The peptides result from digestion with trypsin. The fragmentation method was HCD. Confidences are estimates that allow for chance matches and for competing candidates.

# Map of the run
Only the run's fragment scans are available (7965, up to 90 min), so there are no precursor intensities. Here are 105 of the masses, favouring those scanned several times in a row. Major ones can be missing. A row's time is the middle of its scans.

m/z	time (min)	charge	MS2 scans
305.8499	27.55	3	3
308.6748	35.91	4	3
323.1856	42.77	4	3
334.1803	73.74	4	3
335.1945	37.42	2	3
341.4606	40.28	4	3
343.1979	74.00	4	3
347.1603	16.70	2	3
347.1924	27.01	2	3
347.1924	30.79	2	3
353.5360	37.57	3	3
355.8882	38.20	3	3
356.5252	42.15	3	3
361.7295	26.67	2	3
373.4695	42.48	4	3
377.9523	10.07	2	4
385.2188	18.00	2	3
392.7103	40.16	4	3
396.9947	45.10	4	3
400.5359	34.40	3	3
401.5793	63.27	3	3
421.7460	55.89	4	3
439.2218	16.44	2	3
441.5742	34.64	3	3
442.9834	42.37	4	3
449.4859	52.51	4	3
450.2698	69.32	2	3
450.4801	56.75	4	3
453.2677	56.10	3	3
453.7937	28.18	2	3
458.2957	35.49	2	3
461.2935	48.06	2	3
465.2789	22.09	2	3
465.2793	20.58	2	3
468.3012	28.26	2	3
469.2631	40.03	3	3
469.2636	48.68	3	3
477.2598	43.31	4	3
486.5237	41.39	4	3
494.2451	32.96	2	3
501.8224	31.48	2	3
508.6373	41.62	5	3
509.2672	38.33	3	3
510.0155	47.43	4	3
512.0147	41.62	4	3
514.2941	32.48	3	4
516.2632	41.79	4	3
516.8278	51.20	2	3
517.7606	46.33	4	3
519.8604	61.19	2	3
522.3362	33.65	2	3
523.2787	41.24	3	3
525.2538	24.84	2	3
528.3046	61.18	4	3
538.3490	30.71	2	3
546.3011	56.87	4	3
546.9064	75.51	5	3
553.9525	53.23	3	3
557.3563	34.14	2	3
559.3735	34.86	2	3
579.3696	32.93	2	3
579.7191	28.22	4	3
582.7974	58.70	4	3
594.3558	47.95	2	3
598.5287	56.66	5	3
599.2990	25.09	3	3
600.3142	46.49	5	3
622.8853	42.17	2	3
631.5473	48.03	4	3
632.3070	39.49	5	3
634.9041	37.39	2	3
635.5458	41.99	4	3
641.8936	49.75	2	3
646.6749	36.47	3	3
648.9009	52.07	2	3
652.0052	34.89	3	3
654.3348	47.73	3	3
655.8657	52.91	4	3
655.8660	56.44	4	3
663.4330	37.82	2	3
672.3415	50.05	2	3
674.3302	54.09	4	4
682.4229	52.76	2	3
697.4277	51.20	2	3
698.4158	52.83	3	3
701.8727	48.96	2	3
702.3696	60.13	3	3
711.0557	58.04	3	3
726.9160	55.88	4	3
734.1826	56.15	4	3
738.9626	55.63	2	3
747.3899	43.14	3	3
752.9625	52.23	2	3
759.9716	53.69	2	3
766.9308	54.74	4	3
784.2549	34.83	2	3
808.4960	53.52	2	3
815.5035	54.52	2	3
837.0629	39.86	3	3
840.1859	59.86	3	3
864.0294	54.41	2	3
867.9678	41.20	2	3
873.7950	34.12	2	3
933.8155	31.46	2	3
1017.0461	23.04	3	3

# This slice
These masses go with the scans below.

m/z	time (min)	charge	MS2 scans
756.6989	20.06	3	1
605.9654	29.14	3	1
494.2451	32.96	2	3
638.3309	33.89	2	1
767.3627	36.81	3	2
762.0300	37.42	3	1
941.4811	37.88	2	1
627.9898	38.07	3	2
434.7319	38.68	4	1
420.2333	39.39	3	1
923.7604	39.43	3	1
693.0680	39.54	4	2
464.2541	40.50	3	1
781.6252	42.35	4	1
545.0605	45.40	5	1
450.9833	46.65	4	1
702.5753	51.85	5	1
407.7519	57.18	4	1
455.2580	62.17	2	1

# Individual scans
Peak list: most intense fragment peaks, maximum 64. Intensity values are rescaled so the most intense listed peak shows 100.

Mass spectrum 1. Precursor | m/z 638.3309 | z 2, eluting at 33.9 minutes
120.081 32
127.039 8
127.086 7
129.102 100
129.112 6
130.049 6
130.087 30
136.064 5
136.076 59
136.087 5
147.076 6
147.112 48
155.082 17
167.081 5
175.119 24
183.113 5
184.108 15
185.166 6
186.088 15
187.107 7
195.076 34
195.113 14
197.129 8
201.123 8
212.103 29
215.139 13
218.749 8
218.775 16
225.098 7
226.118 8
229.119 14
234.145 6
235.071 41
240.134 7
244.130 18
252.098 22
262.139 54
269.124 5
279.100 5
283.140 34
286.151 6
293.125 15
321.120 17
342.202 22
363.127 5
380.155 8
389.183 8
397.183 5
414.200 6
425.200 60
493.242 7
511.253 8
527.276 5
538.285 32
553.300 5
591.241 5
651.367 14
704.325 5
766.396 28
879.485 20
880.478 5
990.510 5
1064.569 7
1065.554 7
Ions assigned:
y1 147.112
y2 262.139
y3 425.200
y4 538.285
y5 651.367
y6 766.396
y7 879.485
y9 1064.569
b2 212.103
b3 269.124
b4 397.183
y1-H2O 129.102
y1-NH3 130.087
y2-H2O 244.130
y8-NH3 990.510
b2-NH3 195.076
b3-NH3 252.098
b4-NH3 380.155
b5-NH3 493.242
a2 184.108
int(PG-CO) 127.086
int(PG) 155.082
int(GQ) 186.088
int(LD-CO) 201.123
int(LD) 229.119
int(PGQ) 283.140
int(LDI) 342.202
int(GQLD) 414.200
int(PGQLD) 511.253
imm Y 136.076
Candidate sequences: {"NPGQLDIIYDK": "99%"}

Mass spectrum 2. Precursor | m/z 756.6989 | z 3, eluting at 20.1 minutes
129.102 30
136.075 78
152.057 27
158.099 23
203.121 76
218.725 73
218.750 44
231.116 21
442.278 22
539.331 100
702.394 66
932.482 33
Ions assigned:
y4 442.278
y5 539.331
y6 702.394
y8 932.482
b2 231.116
a2 203.121
imm Y 136.075
Candidate sequences: {"MVPSKPMCVEAYTEYPPLGR": "90%"}

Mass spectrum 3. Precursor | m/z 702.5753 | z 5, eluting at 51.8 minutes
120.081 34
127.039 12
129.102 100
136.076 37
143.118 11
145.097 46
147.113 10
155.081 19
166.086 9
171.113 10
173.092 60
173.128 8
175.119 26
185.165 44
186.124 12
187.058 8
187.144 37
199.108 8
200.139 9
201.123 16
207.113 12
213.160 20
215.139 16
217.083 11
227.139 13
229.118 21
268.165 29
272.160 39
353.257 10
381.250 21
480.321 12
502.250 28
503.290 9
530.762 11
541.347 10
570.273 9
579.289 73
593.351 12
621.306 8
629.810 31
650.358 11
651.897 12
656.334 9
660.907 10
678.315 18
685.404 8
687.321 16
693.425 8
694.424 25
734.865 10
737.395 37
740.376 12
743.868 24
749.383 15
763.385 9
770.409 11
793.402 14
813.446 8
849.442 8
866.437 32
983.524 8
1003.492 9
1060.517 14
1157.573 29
Ions assigned:
y1 175.119
y4 503.290
y5 650.358
y6 737.395
y7 866.437
y8 1003.492
y8++ 502.250
y9 1060.517
y9++ 530.762
y10 1157.573
y10++ 579.289
y11++ 629.810
y12++ 687.321
y13++ 743.868
y14++ 793.402
y18++ 983.524
b2 173.092
b3 272.160
b8 813.446
b16++ 849.442
y12-H2O++ 678.315
y13-H2O++ 734.865
b2-H2O 155.081
a2 145.097
int(AV-CO) 143.118
int(AV) 171.113
int(VL-CO) 185.165
int(GK) 186.124
int(TP) 199.108
int(VE-CO) 201.123
int(VL) 213.160
int(DT) 217.083
int(VE) 229.118
int(PGL) 268.165
int(PGLL) 381.250
int(PGLLV) 480.321
imm F 120.081
Candidate sequences: {"TAVLGKDQVEQM[Oxidation]KVPGLLVIDTPGHESFTNLR": "98%"}

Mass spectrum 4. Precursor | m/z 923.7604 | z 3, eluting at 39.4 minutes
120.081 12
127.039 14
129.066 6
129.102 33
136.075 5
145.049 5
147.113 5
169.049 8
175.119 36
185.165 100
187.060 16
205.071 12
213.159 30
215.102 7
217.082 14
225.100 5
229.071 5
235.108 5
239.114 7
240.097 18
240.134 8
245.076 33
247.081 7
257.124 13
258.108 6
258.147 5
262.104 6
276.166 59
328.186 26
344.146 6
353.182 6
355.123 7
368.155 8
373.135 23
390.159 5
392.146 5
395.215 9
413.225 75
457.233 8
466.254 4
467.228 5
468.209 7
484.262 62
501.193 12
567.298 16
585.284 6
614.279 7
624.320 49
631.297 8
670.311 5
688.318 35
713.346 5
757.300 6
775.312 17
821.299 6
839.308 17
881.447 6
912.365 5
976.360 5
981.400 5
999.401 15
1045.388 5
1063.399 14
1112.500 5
Ions assigned:
y1 175.119
y2 276.166
y3 413.225
y4 484.262
y5 631.297
y6 688.318
y7 839.308
y9 1063.399
b2 213.159
b3 328.186
b4 457.233
b5 585.284
b6 713.346
y3-H2O 395.215
y4-H2O 466.254
y5-CH4SO 567.298
y6-CH4SO 624.320
y6-H2O 670.311
y7-CH4SO 775.312
y7-H2O 821.299
y9-CH4SO 999.401
y9-H2O 1045.388
a2 185.165
int(VD) 215.102
int(DE-CO) 217.082
int(SH) 225.100
int(HT) 239.114
int(EQ-H2O) 240.097
int(EK-H2O) 240.134
int(DE) 245.076
int(QQ) 257.124
int(EQ) 258.108
int(EK) 258.147
int(VDE) 344.146
int(DEQ-H2O) 355.123
int(DEQ) 373.135
int(DFE) 392.146
int(DEQQ) 501.193
imm F 120.081
Candidate sequences: {"LVDEQQIDFEKTFISHC[+47.9847]GM[+15.9949]AHTR": "40%"}

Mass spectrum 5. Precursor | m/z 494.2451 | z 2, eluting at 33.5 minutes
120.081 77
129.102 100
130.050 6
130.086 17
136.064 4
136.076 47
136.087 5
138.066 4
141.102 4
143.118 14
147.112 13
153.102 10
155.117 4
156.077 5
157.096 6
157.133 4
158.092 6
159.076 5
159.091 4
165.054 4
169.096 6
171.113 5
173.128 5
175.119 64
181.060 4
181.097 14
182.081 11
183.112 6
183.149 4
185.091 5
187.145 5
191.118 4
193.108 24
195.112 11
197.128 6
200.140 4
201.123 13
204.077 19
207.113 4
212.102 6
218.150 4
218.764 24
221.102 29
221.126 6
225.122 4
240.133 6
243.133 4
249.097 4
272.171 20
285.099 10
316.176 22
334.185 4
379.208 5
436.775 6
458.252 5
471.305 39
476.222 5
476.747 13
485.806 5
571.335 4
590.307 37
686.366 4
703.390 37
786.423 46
Ions assigned:
y1 175.119
y3 379.208
y5 590.307
y6 703.390
b2 285.099
y1-NH3 158.092
y4-NH3 476.222
y6-NH3 686.366
y7-CH4SO 786.423
b2-CH4SO 221.102
b3-CH4SO 334.185
imm F 120.081
Candidate sequences: {"HM[Oxidation]LPNGFR": "95%"}

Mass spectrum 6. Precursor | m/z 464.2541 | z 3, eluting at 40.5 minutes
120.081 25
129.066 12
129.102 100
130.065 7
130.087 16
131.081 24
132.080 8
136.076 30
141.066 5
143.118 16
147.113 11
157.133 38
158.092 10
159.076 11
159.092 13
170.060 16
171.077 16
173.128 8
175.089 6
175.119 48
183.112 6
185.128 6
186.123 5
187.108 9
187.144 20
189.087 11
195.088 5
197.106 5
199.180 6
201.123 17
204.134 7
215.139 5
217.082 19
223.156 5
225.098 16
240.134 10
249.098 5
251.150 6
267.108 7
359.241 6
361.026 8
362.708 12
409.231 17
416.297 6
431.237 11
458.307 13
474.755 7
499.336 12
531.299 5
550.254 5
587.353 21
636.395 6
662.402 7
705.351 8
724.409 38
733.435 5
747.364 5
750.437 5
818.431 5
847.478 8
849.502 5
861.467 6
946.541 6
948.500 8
Ions assigned:
y1 175.119
y3 359.241
y4 458.307
y5 587.353
y6 724.409
y6++ 362.708
y7 861.467
y7++ 431.237
y8 948.500
y8++ 474.755
y9++ 531.299
b2 217.082
y1-NH3 158.092
a2 189.087
Candidate sequences: {"TDILSHHEVLAR": "99%"}

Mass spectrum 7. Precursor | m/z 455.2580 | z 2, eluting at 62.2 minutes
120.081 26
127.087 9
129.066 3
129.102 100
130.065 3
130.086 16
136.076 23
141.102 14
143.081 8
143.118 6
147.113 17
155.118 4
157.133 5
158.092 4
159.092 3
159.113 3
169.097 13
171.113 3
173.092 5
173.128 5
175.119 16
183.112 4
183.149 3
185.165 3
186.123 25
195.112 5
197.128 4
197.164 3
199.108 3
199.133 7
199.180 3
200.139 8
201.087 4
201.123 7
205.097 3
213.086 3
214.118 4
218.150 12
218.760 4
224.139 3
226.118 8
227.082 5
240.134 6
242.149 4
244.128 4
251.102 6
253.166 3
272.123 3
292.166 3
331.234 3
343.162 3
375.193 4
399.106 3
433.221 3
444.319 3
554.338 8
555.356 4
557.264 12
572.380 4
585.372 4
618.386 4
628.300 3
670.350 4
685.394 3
Ions assigned: -
Candidate sequences: unknown

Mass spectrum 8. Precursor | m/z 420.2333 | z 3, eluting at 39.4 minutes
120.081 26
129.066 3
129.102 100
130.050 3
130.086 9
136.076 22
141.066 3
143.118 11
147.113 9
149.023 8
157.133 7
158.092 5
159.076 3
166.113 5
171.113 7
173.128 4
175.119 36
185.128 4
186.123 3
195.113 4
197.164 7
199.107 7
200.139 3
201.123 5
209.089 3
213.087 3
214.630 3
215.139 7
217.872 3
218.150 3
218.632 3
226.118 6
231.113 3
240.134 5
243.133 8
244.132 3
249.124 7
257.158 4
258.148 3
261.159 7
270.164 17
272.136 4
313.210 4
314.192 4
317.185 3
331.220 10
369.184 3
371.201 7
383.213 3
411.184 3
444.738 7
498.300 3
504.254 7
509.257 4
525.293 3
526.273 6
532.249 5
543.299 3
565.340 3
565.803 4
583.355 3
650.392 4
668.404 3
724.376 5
Ions assigned:
y1 175.119
y2 331.220
y2++ 166.113
y4 543.299
y6++ 371.201
y7++ 444.738
y8++ 509.257
y9++ 565.803
y1-NH3 158.092
y2-H2O 313.210
y2-NH3 314.192
y4-H2O 525.293
y4-NH3 526.273
y6-NH3 724.376
int(PTPD) 411.184
imm F 120.081
Candidate sequences: {"KIEFPTPDRR": "99%"}

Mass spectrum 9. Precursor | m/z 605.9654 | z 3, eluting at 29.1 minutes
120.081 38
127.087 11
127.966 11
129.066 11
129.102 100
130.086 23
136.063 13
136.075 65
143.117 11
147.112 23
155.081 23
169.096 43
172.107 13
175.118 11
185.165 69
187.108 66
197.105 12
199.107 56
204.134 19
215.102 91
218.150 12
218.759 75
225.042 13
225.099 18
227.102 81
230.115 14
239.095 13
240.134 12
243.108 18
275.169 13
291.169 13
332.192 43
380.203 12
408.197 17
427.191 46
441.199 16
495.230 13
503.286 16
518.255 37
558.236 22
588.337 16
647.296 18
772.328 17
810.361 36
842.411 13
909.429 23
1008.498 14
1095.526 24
Ions assigned:
y1 147.112
y2 218.150
y3 275.169
y4 332.192
y6 518.255
y7 647.296
y8 810.361
y9 909.429
y10 1008.498
y11 1095.526
b2 215.102
y1-H2O 129.102
y1-NH3 130.086
a2 187.108
imm Y 136.075
Candidate sequences: {"VDVGGGVHSVVYEGEGGAK": "99%"}

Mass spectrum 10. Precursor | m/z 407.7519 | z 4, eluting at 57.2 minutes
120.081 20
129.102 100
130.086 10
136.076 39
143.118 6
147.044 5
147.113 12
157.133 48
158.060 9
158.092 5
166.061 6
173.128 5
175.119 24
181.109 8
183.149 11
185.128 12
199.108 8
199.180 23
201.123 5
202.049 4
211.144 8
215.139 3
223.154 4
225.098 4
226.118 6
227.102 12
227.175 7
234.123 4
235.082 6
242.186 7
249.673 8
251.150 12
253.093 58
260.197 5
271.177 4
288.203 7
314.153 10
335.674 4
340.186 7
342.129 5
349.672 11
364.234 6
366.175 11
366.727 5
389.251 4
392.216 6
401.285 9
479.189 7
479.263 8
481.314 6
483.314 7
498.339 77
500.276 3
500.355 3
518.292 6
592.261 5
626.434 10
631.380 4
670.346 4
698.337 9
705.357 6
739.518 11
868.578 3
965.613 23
Ions assigned:
y1 175.119
y2 288.203
y3 401.285
y4 498.339
y4++ 249.673
y5 626.434
y6 739.518
y8 965.613
y8++ 483.314
b2 185.128
y1-NH3 158.092
y2-NH3 271.177
y4-NH3 481.314
a2 157.133
int(PEL) 340.186
int(DPE) 342.129
int(LIH) 364.234
int(IHD) 366.175
int(HDPE) 479.189
int(LIHD) 479.263
Candidate sequences: {"ALLIHDPELKPLLR": "99%"}

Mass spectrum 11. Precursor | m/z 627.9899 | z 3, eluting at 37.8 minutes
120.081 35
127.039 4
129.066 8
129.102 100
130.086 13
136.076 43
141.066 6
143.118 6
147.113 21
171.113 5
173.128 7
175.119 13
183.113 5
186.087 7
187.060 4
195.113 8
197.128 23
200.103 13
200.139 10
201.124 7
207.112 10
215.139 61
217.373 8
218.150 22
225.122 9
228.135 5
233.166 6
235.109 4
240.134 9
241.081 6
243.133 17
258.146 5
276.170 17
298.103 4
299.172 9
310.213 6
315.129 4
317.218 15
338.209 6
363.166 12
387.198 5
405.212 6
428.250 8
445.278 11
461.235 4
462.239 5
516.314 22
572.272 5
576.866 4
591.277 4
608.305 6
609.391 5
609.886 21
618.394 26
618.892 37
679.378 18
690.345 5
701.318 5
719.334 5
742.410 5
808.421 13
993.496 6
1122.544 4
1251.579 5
Ions assigned:
y1 147.113
y2 218.150
y3 317.218
y4 445.278
y5 516.314
y6 679.378
y7 808.421
y9 993.496
y10 1122.544
y11 1251.579
y12++ 690.345
b2 243.133
y1-H2O 129.102
y1-NH3 130.086
y2-H2O 200.139
y2-NH3 201.124
y4-NH3 428.250
b2-H2O 225.122
b3-H2O 338.209
b6-H2O 742.410
a2 215.139
int(VA-CO) 143.118
int(VA) 171.113
int(GQ) 186.087
int(AQ) 200.103
int(YA-CO) 207.112
int(QV) 228.135
int(YA) 235.109
int(KE-H2O) 240.134
int(KE) 258.146
int(FK) 276.170
int(AQV) 299.172
int(EGQ) 315.129
int(YAQ) 363.166
int(FKE) 405.212
imm F 120.081
imm Y 136.076
Candidate sequences: {"ELIFKEEGQEYAQVAK": "99%"}

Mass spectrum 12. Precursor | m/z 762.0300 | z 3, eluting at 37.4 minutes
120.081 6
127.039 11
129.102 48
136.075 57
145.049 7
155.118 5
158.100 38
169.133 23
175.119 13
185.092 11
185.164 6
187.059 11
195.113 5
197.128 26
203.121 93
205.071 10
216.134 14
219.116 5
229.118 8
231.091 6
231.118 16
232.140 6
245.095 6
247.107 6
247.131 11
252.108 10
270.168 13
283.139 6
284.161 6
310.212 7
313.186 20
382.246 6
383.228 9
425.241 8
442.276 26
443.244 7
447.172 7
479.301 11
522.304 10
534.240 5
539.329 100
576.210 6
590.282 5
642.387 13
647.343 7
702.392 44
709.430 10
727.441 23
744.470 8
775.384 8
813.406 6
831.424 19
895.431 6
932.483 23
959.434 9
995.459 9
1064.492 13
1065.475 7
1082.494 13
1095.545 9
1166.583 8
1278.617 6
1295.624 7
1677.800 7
Against scan 2, the neutral mass is about 15.99 Da heavier. Recurring here: scan 2's b2, y4, y5, y6 and y8.
Ions assigned:
y1 175.119
y2 232.140
y4 442.276
y5 539.329
y5++ 270.168
y6 702.392
y8 932.483
y9 1095.545
y10 1166.583
y11 1295.624
b2 231.118
y5-NH3 522.304
y15-CH4SO 1677.800
a2 203.121
int(VP-CO) 169.133
int(PS) 185.092
int(PP) 195.113
int(VP) 197.128
int(SK) 216.134
int(VE) 229.118
int(PM[+15.9949]) 245.095
int(VPS) 284.161
int(PSK) 313.186
int(PM[+15.9949]CV) 447.172
imm Y 136.075
Candidate sequences: {"MVPSKPM[+15.9949]CVEAYTEYPPLGR": "75%", "M[+15.9949]VPSKPMCVEAYTEYPPLGR": "15%"}
The fragments leave the site open.

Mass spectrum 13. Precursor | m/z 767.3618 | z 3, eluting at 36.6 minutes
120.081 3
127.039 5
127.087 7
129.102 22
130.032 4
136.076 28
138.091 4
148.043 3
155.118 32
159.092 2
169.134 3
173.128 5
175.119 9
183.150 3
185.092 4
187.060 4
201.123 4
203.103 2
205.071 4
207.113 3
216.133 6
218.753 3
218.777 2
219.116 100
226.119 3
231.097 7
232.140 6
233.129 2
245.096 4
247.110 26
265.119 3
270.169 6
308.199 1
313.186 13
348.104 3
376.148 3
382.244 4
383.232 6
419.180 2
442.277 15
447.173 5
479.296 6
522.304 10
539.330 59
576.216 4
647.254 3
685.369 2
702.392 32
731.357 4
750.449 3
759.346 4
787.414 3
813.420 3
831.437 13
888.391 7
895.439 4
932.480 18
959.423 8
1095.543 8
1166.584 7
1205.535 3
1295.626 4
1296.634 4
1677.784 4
Compared with scan 2, the neutral mass is about 31.99 Da heavier. Recurring here: that scan's y4, y5, y6 and y8.
Ions assigned:
y1 175.119
y2 232.140
y4 442.277
y5 539.330
y5++ 270.169
y6 702.392
y7 831.437
y8 932.480
y9 1095.543
y10 1166.584
y11 1295.626
b2 247.110
b11 1205.535
y5-NH3 522.304
y6-NH3 685.369
y7-H2O 813.420
y15-CH4SO 1677.784
a2 219.116
int(PS) 185.092
int(TE-CO) 203.103
int(SK) 216.133
int(TE) 231.097
int(PM[+15.9949]) 245.096
int(YT) 265.119
int(PPL) 308.199
int(PSK) 313.186
int(PM[+15.9949]C) 348.104
int(PM[+15.9949]CV) 447.173
int(PM[+15.9949]CVE) 576.216
int(PM[+15.9949]CVEA) 647.254
imm Y 136.076
y11 M+1 1296.634
Candidate sequences: {"M[+15.9949]VPSKPM[+15.9949]CVEAYTEYPPLGR": "90%"}

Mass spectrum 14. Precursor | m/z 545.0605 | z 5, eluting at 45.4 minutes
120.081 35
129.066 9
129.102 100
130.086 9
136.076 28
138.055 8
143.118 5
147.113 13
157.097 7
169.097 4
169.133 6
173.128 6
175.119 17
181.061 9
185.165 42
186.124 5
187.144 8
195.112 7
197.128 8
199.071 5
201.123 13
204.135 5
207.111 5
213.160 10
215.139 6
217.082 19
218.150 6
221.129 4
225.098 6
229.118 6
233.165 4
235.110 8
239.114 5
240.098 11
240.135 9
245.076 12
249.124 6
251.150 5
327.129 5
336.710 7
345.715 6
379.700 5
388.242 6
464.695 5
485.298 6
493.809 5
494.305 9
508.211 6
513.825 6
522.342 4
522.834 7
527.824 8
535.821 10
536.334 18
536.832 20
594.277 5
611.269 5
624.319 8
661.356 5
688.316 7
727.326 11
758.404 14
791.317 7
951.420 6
Ions assigned:
y1 175.119
y6 688.316
y7 791.317
y8++ 464.695
y9++ 508.211
y15+++ 594.277
b2 213.160
y6-CH4SO 624.319
y7-CH4SO 727.326
y9-CH4SO 951.420
a2 185.165
imm F 120.081
Candidate sequences: {"LVDEQQIDFEKTFISHCGM[+15.9949]AHTR": "90%"}

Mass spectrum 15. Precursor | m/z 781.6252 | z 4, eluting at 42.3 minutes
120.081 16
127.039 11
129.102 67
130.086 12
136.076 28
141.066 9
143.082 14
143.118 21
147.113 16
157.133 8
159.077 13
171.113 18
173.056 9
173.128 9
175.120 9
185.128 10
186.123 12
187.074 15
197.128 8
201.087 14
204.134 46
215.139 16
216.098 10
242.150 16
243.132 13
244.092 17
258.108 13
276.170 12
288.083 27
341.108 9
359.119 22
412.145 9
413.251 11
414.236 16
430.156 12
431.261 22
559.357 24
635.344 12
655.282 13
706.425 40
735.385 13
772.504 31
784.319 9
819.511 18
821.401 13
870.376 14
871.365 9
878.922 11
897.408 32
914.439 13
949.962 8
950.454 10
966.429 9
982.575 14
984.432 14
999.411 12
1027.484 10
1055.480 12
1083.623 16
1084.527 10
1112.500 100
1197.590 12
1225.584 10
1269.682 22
Ions assigned:
y1 147.113
y2 204.134
y4 431.261
y5 559.357
y6 706.425
y7 819.511
y8 982.575
y9 1083.623
y11 1269.682
y11++ 635.344
y13++ 735.385
y15++ 821.401
y16++ 878.922
y17++ 914.439
y18++ 949.962
b2 243.132
b7 897.408
b8 984.432
b9 1055.480
b10 1112.500
b11 1225.584
y1-H2O 129.102
y1-NH3 130.086
y2-H2O 186.123
y4-H2O 413.251
y4-NH3 414.236
b8-H2O 966.429
a2 215.139
a9 1027.484
a11 1197.590
int(SA-H2O) 141.066
int(AA) 143.082
int(GL-CO) 143.118
int(LA-CO) 157.133
int(SA) 159.077
int(GL) 171.113
int(DG) 173.056
int(LA) 185.128
int(AE) 201.087
int(SAG) 216.098
int(AGL) 242.150
int(ADG) 244.092
int(AAD) 258.108
int(FK) 276.170
int(DGD) 288.083
int(ADGD) 359.119
imm F 120.081
imm Y 136.076
Candidate sequences: {"LEYRGYDSAGLAADGDAEGETYIFKQVGK": "99%"}

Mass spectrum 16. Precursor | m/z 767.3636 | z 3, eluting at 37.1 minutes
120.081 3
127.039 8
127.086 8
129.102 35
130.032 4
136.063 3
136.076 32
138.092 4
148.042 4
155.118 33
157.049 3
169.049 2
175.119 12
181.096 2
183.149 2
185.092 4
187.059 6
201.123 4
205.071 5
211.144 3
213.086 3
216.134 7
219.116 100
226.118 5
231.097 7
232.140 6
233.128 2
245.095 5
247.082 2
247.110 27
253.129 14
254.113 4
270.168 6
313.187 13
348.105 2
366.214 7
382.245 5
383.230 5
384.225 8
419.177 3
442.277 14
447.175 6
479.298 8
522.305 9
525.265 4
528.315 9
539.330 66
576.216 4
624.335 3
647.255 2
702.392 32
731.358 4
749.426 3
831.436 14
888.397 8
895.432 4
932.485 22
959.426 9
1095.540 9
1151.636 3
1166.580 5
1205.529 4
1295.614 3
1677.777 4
The same precursor as scan 13. Shared peaks include that scan's y5, y5++, y6, y7, y8, y9, y10 and y11.
Ions assigned:
y1 175.119
y2 232.140
y4 442.277
y5 539.330
y5++ 270.168
y6 702.392
y7 831.436
y8 932.485
y9 1095.540
y10 1166.580
y11 1295.614
b2 247.110
b11 1205.529
y5-NH3 522.305
a2 219.116
int(PL-CO) 183.149
int(PS) 185.092
int(PL) 211.144
int(TE-H2O) 213.086
int(SK) 216.134
int(TE) 231.097
int(PM[+15.9949]) 245.095
int(PSK) 313.187
int(PM[+15.9949]C) 348.105
int(PM[+15.9949]CV) 447.175
int(PM[+15.9949]CVE) 576.216
int(PM[+15.9949]CVEA) 647.255
imm Y 136.076
Candidate sequences: {"M[+15.9949]VPSKPM[+15.9949]CVEAYTEYPPLGR": "90%"}

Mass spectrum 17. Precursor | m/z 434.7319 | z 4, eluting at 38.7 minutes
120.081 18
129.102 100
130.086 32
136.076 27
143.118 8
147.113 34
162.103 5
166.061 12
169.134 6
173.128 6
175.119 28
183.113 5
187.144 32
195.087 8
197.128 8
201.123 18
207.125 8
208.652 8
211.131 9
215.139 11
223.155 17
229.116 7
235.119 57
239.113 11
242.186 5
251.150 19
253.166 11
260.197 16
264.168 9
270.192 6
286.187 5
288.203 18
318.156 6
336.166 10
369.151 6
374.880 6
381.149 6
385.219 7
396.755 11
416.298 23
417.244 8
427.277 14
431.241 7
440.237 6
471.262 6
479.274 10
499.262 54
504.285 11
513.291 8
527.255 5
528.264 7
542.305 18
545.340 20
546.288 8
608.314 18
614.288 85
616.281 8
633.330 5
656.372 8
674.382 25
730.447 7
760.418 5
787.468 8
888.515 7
Ions assigned:
y1 147.113
y3 416.298
y3++ 208.652
y4 545.340
y5 674.382
y6 787.468
y7 888.515
y8++ 513.291
y9+++ 374.880
b2 229.116
b3 385.219
b4 499.262
b5 614.288
y1-H2O 129.102
y1-NH3 130.086
y2-NH3 286.187
y4-H2O++ 264.168
y5-H2O 656.372
y8-H2O++ 504.285
a2 201.123
int(PHT-H2O) 318.156
int(PHT) 336.166
Candidate sequences: {"DLRNDPHTIEELRK": "99%"}

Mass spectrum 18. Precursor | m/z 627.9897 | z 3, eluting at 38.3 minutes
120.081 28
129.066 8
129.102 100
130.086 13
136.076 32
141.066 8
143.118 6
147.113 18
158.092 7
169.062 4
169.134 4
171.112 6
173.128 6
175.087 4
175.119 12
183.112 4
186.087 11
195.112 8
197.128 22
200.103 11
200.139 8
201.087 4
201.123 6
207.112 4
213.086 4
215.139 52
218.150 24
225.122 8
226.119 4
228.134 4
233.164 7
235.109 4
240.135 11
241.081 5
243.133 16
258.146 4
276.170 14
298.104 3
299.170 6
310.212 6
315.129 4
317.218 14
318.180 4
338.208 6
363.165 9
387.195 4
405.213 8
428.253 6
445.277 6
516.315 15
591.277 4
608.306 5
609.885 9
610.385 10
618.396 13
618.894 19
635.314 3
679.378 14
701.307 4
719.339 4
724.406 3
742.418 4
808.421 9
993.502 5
The same precursor as scan 11. Shared peaks include scan 11's y1, y2, y3, y4, y5, y6, y7 and y9.
Ions assigned:
y1 147.113
y2 218.150
y3 317.218
y4 445.277
y5 516.315
y6 679.378
y7 808.421
y9 993.502
b2 243.133
y1-H2O 129.102
y1-NH3 130.086
y2-H2O 200.139
y2-NH3 201.123
y4-NH3 428.253
b2-H2O 225.122
b3-H2O 338.208
b6-H2O 742.418
a2 215.139
int(VA-CO) 143.118
int(GQ-CO) 158.092
int(VA) 171.112
int(GQ) 186.087
int(AQ) 200.103
int(YA-CO) 207.112
int(QV) 228.134
int(YA) 235.109
int(KE-H2O) 240.135
int(KE) 258.146
int(FK) 276.170
int(AQV) 299.170
int(EGQ) 315.129
int(YAQ) 363.165
int(FKE) 405.213
imm F 120.081
imm Y 136.076
Candidate sequences: {"ELIFKEEGQEYAQVAK": "99%"}

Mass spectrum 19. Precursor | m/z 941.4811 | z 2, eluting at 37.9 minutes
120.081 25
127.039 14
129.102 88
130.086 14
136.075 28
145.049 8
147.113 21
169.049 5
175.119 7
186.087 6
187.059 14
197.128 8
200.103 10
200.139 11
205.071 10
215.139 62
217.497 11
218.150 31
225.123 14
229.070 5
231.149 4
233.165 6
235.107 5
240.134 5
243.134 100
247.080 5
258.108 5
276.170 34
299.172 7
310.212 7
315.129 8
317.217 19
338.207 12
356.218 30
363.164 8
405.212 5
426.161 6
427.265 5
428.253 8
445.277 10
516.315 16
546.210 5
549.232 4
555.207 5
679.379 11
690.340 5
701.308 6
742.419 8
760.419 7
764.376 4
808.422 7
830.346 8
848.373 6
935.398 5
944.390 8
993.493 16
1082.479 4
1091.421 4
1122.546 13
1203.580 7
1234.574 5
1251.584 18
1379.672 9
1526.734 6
Same neutral mass as scan 11, in a different charge state and at about the same time. Recurring here: that scan's y4, y5, y6, y7, y9, y10, y11 and y12++.
Ions assigned:
y1 147.113
y2 218.150
y3 317.217
y4 445.277
y5 516.315
y6 679.379
y7 808.422
y9 993.493
y10 1122.546
y11 1251.584
y12 1379.672
y12++ 690.340
y13 1526.734
b2 243.134
b3 356.218
b6 760.419
b10 1203.580
y1-H2O 129.102
y1-NH3 130.086
y2-H2O 200.139
y4-H2O 427.265
y4-NH3 428.253
y11-NH3 1234.574
b2-H2O 225.123
b3-H2O 338.207
b6-H2O 742.419
a2 215.139
int(GQ) 186.087
int(AQ) 200.103
int(YA) 235.107
int(QE) 258.108
int(FK) 276.170
int(AQV) 299.172
int(EGQ) 315.129
int(YAQ) 363.164
int(FKE) 405.212
imm F 120.081
imm Y 136.075
Candidate sequences: {"ELIFKEEGQEYAQVAK": "99%"}

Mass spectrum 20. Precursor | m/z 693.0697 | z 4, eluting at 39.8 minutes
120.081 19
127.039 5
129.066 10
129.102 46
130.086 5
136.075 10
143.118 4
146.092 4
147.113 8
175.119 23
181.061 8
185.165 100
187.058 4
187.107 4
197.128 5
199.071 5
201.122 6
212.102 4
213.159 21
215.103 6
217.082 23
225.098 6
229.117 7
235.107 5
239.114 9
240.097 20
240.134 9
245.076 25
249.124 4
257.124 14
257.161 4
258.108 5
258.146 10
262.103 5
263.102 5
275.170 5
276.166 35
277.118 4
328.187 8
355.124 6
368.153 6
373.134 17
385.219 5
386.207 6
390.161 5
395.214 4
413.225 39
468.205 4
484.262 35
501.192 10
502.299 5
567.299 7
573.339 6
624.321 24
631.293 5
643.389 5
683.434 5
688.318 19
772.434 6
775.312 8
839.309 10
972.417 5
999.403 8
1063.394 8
Ions assigned:
y1 175.119
y2 276.166
y3 413.225
y4 484.262
y5 631.293
y6 688.318
y7 839.309
y9 1063.394
y16++ 972.417
b2 213.159
b3 328.187
y3-H2O 395.214
y5-CH4SO 567.299
y6-CH4SO 624.321
y7-CH4SO 775.312
y9-CH4SO 999.403
a2 185.165
int(VD-CO) 187.107
int(IS) 201.122
int(VD) 215.103
int(DE-CO) 217.082
int(SH) 225.098
int(ID) 229.117
int(DF-CO) 235.107
int(HT) 239.114
int(EQ-H2O) 240.097
int(EK-H2O) 240.134
int(DE) 245.076
int(TF) 249.124
int(QQ) 257.124
int(EQ) 258.108
int(EK) 258.146
int(DF) 263.102
int(FE) 277.118
int(DEQ-H2O) 355.124
int(DEQ) 373.134
int(DEQQ) 501.192
imm F 120.081
Candidate sequences: {"LVDEQQIDFEKTFISHC[+47.9847]GM[+15.9949]AHTR": "40%"}

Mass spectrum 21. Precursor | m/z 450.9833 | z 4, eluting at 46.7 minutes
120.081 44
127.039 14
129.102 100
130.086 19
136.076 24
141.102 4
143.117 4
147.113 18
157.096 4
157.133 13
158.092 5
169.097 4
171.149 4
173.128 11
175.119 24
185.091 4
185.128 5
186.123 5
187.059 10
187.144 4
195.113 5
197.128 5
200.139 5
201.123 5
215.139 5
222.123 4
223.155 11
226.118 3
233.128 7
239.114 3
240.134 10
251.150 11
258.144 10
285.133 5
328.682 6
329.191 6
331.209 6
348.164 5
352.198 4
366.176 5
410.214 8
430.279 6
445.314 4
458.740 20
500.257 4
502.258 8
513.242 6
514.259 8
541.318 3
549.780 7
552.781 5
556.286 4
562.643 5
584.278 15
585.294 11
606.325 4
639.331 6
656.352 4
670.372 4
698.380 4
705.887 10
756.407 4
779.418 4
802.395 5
Ions assigned:
y1 175.119
y3 329.191
y7 656.352
y7++ 328.682
y8++ 410.214
y9++ 458.740
y10++ 502.258
y11++ 552.781
b2 251.150
b3 366.176
b4 513.242
b5 584.278
y1-NH3 158.092
y7-NH3 639.331
y8-NH3 802.395
b3-H2O 348.164
a2 223.155
a5 556.286
imm F 120.081
imm Y 136.076
Candidate sequences: {"HIDFALTSPYGGGRPGR": "99%"}

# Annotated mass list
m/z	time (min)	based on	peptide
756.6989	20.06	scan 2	MVPSKPMCVEAYTEYPPLGR
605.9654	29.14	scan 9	VDVGGGVHSVVYEGEGGAK
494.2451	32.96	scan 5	HM[Oxidation]LPNGFR
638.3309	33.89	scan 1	NPGQLDIIYDK
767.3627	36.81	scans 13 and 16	M[+15.9949]VPSKPM[+15.9949]CVEAYTEYPPLGR
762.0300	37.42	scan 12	MVPSKPM[+15.9949]CVEAYTEYPPLGR (site uncertain)
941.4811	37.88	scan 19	ELIFKEEGQEYAQVAK
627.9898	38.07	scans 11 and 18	ELIFKEEGQEYAQVAK
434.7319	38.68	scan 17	DLRNDPHTIEELRK
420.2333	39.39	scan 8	KIEFPTPDRR
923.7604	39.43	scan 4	LVDEQQIDFEKTFISHC[+47.9847]GM[+15.9949]AHTR (only a guess)
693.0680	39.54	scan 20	LVDEQQIDFEKTFISHC[+47.9847]GM[+15.9949]AHTR (only a guess)
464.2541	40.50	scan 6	TDILSHHEVLAR
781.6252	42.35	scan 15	LEYRGYDSAGLAADGDAEGETYIFKQVGK
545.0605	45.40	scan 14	LVDEQQIDFEKTFISHCGM[+15.9949]AHTR
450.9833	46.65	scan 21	HIDFALTSPYGGGRPGR
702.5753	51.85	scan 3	TAVLGKDQVEQM[Oxidation]KVPGLLVIDTPGHESFTNLR
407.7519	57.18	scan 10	ALLIHDPELKPLLR
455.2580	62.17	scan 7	unassigned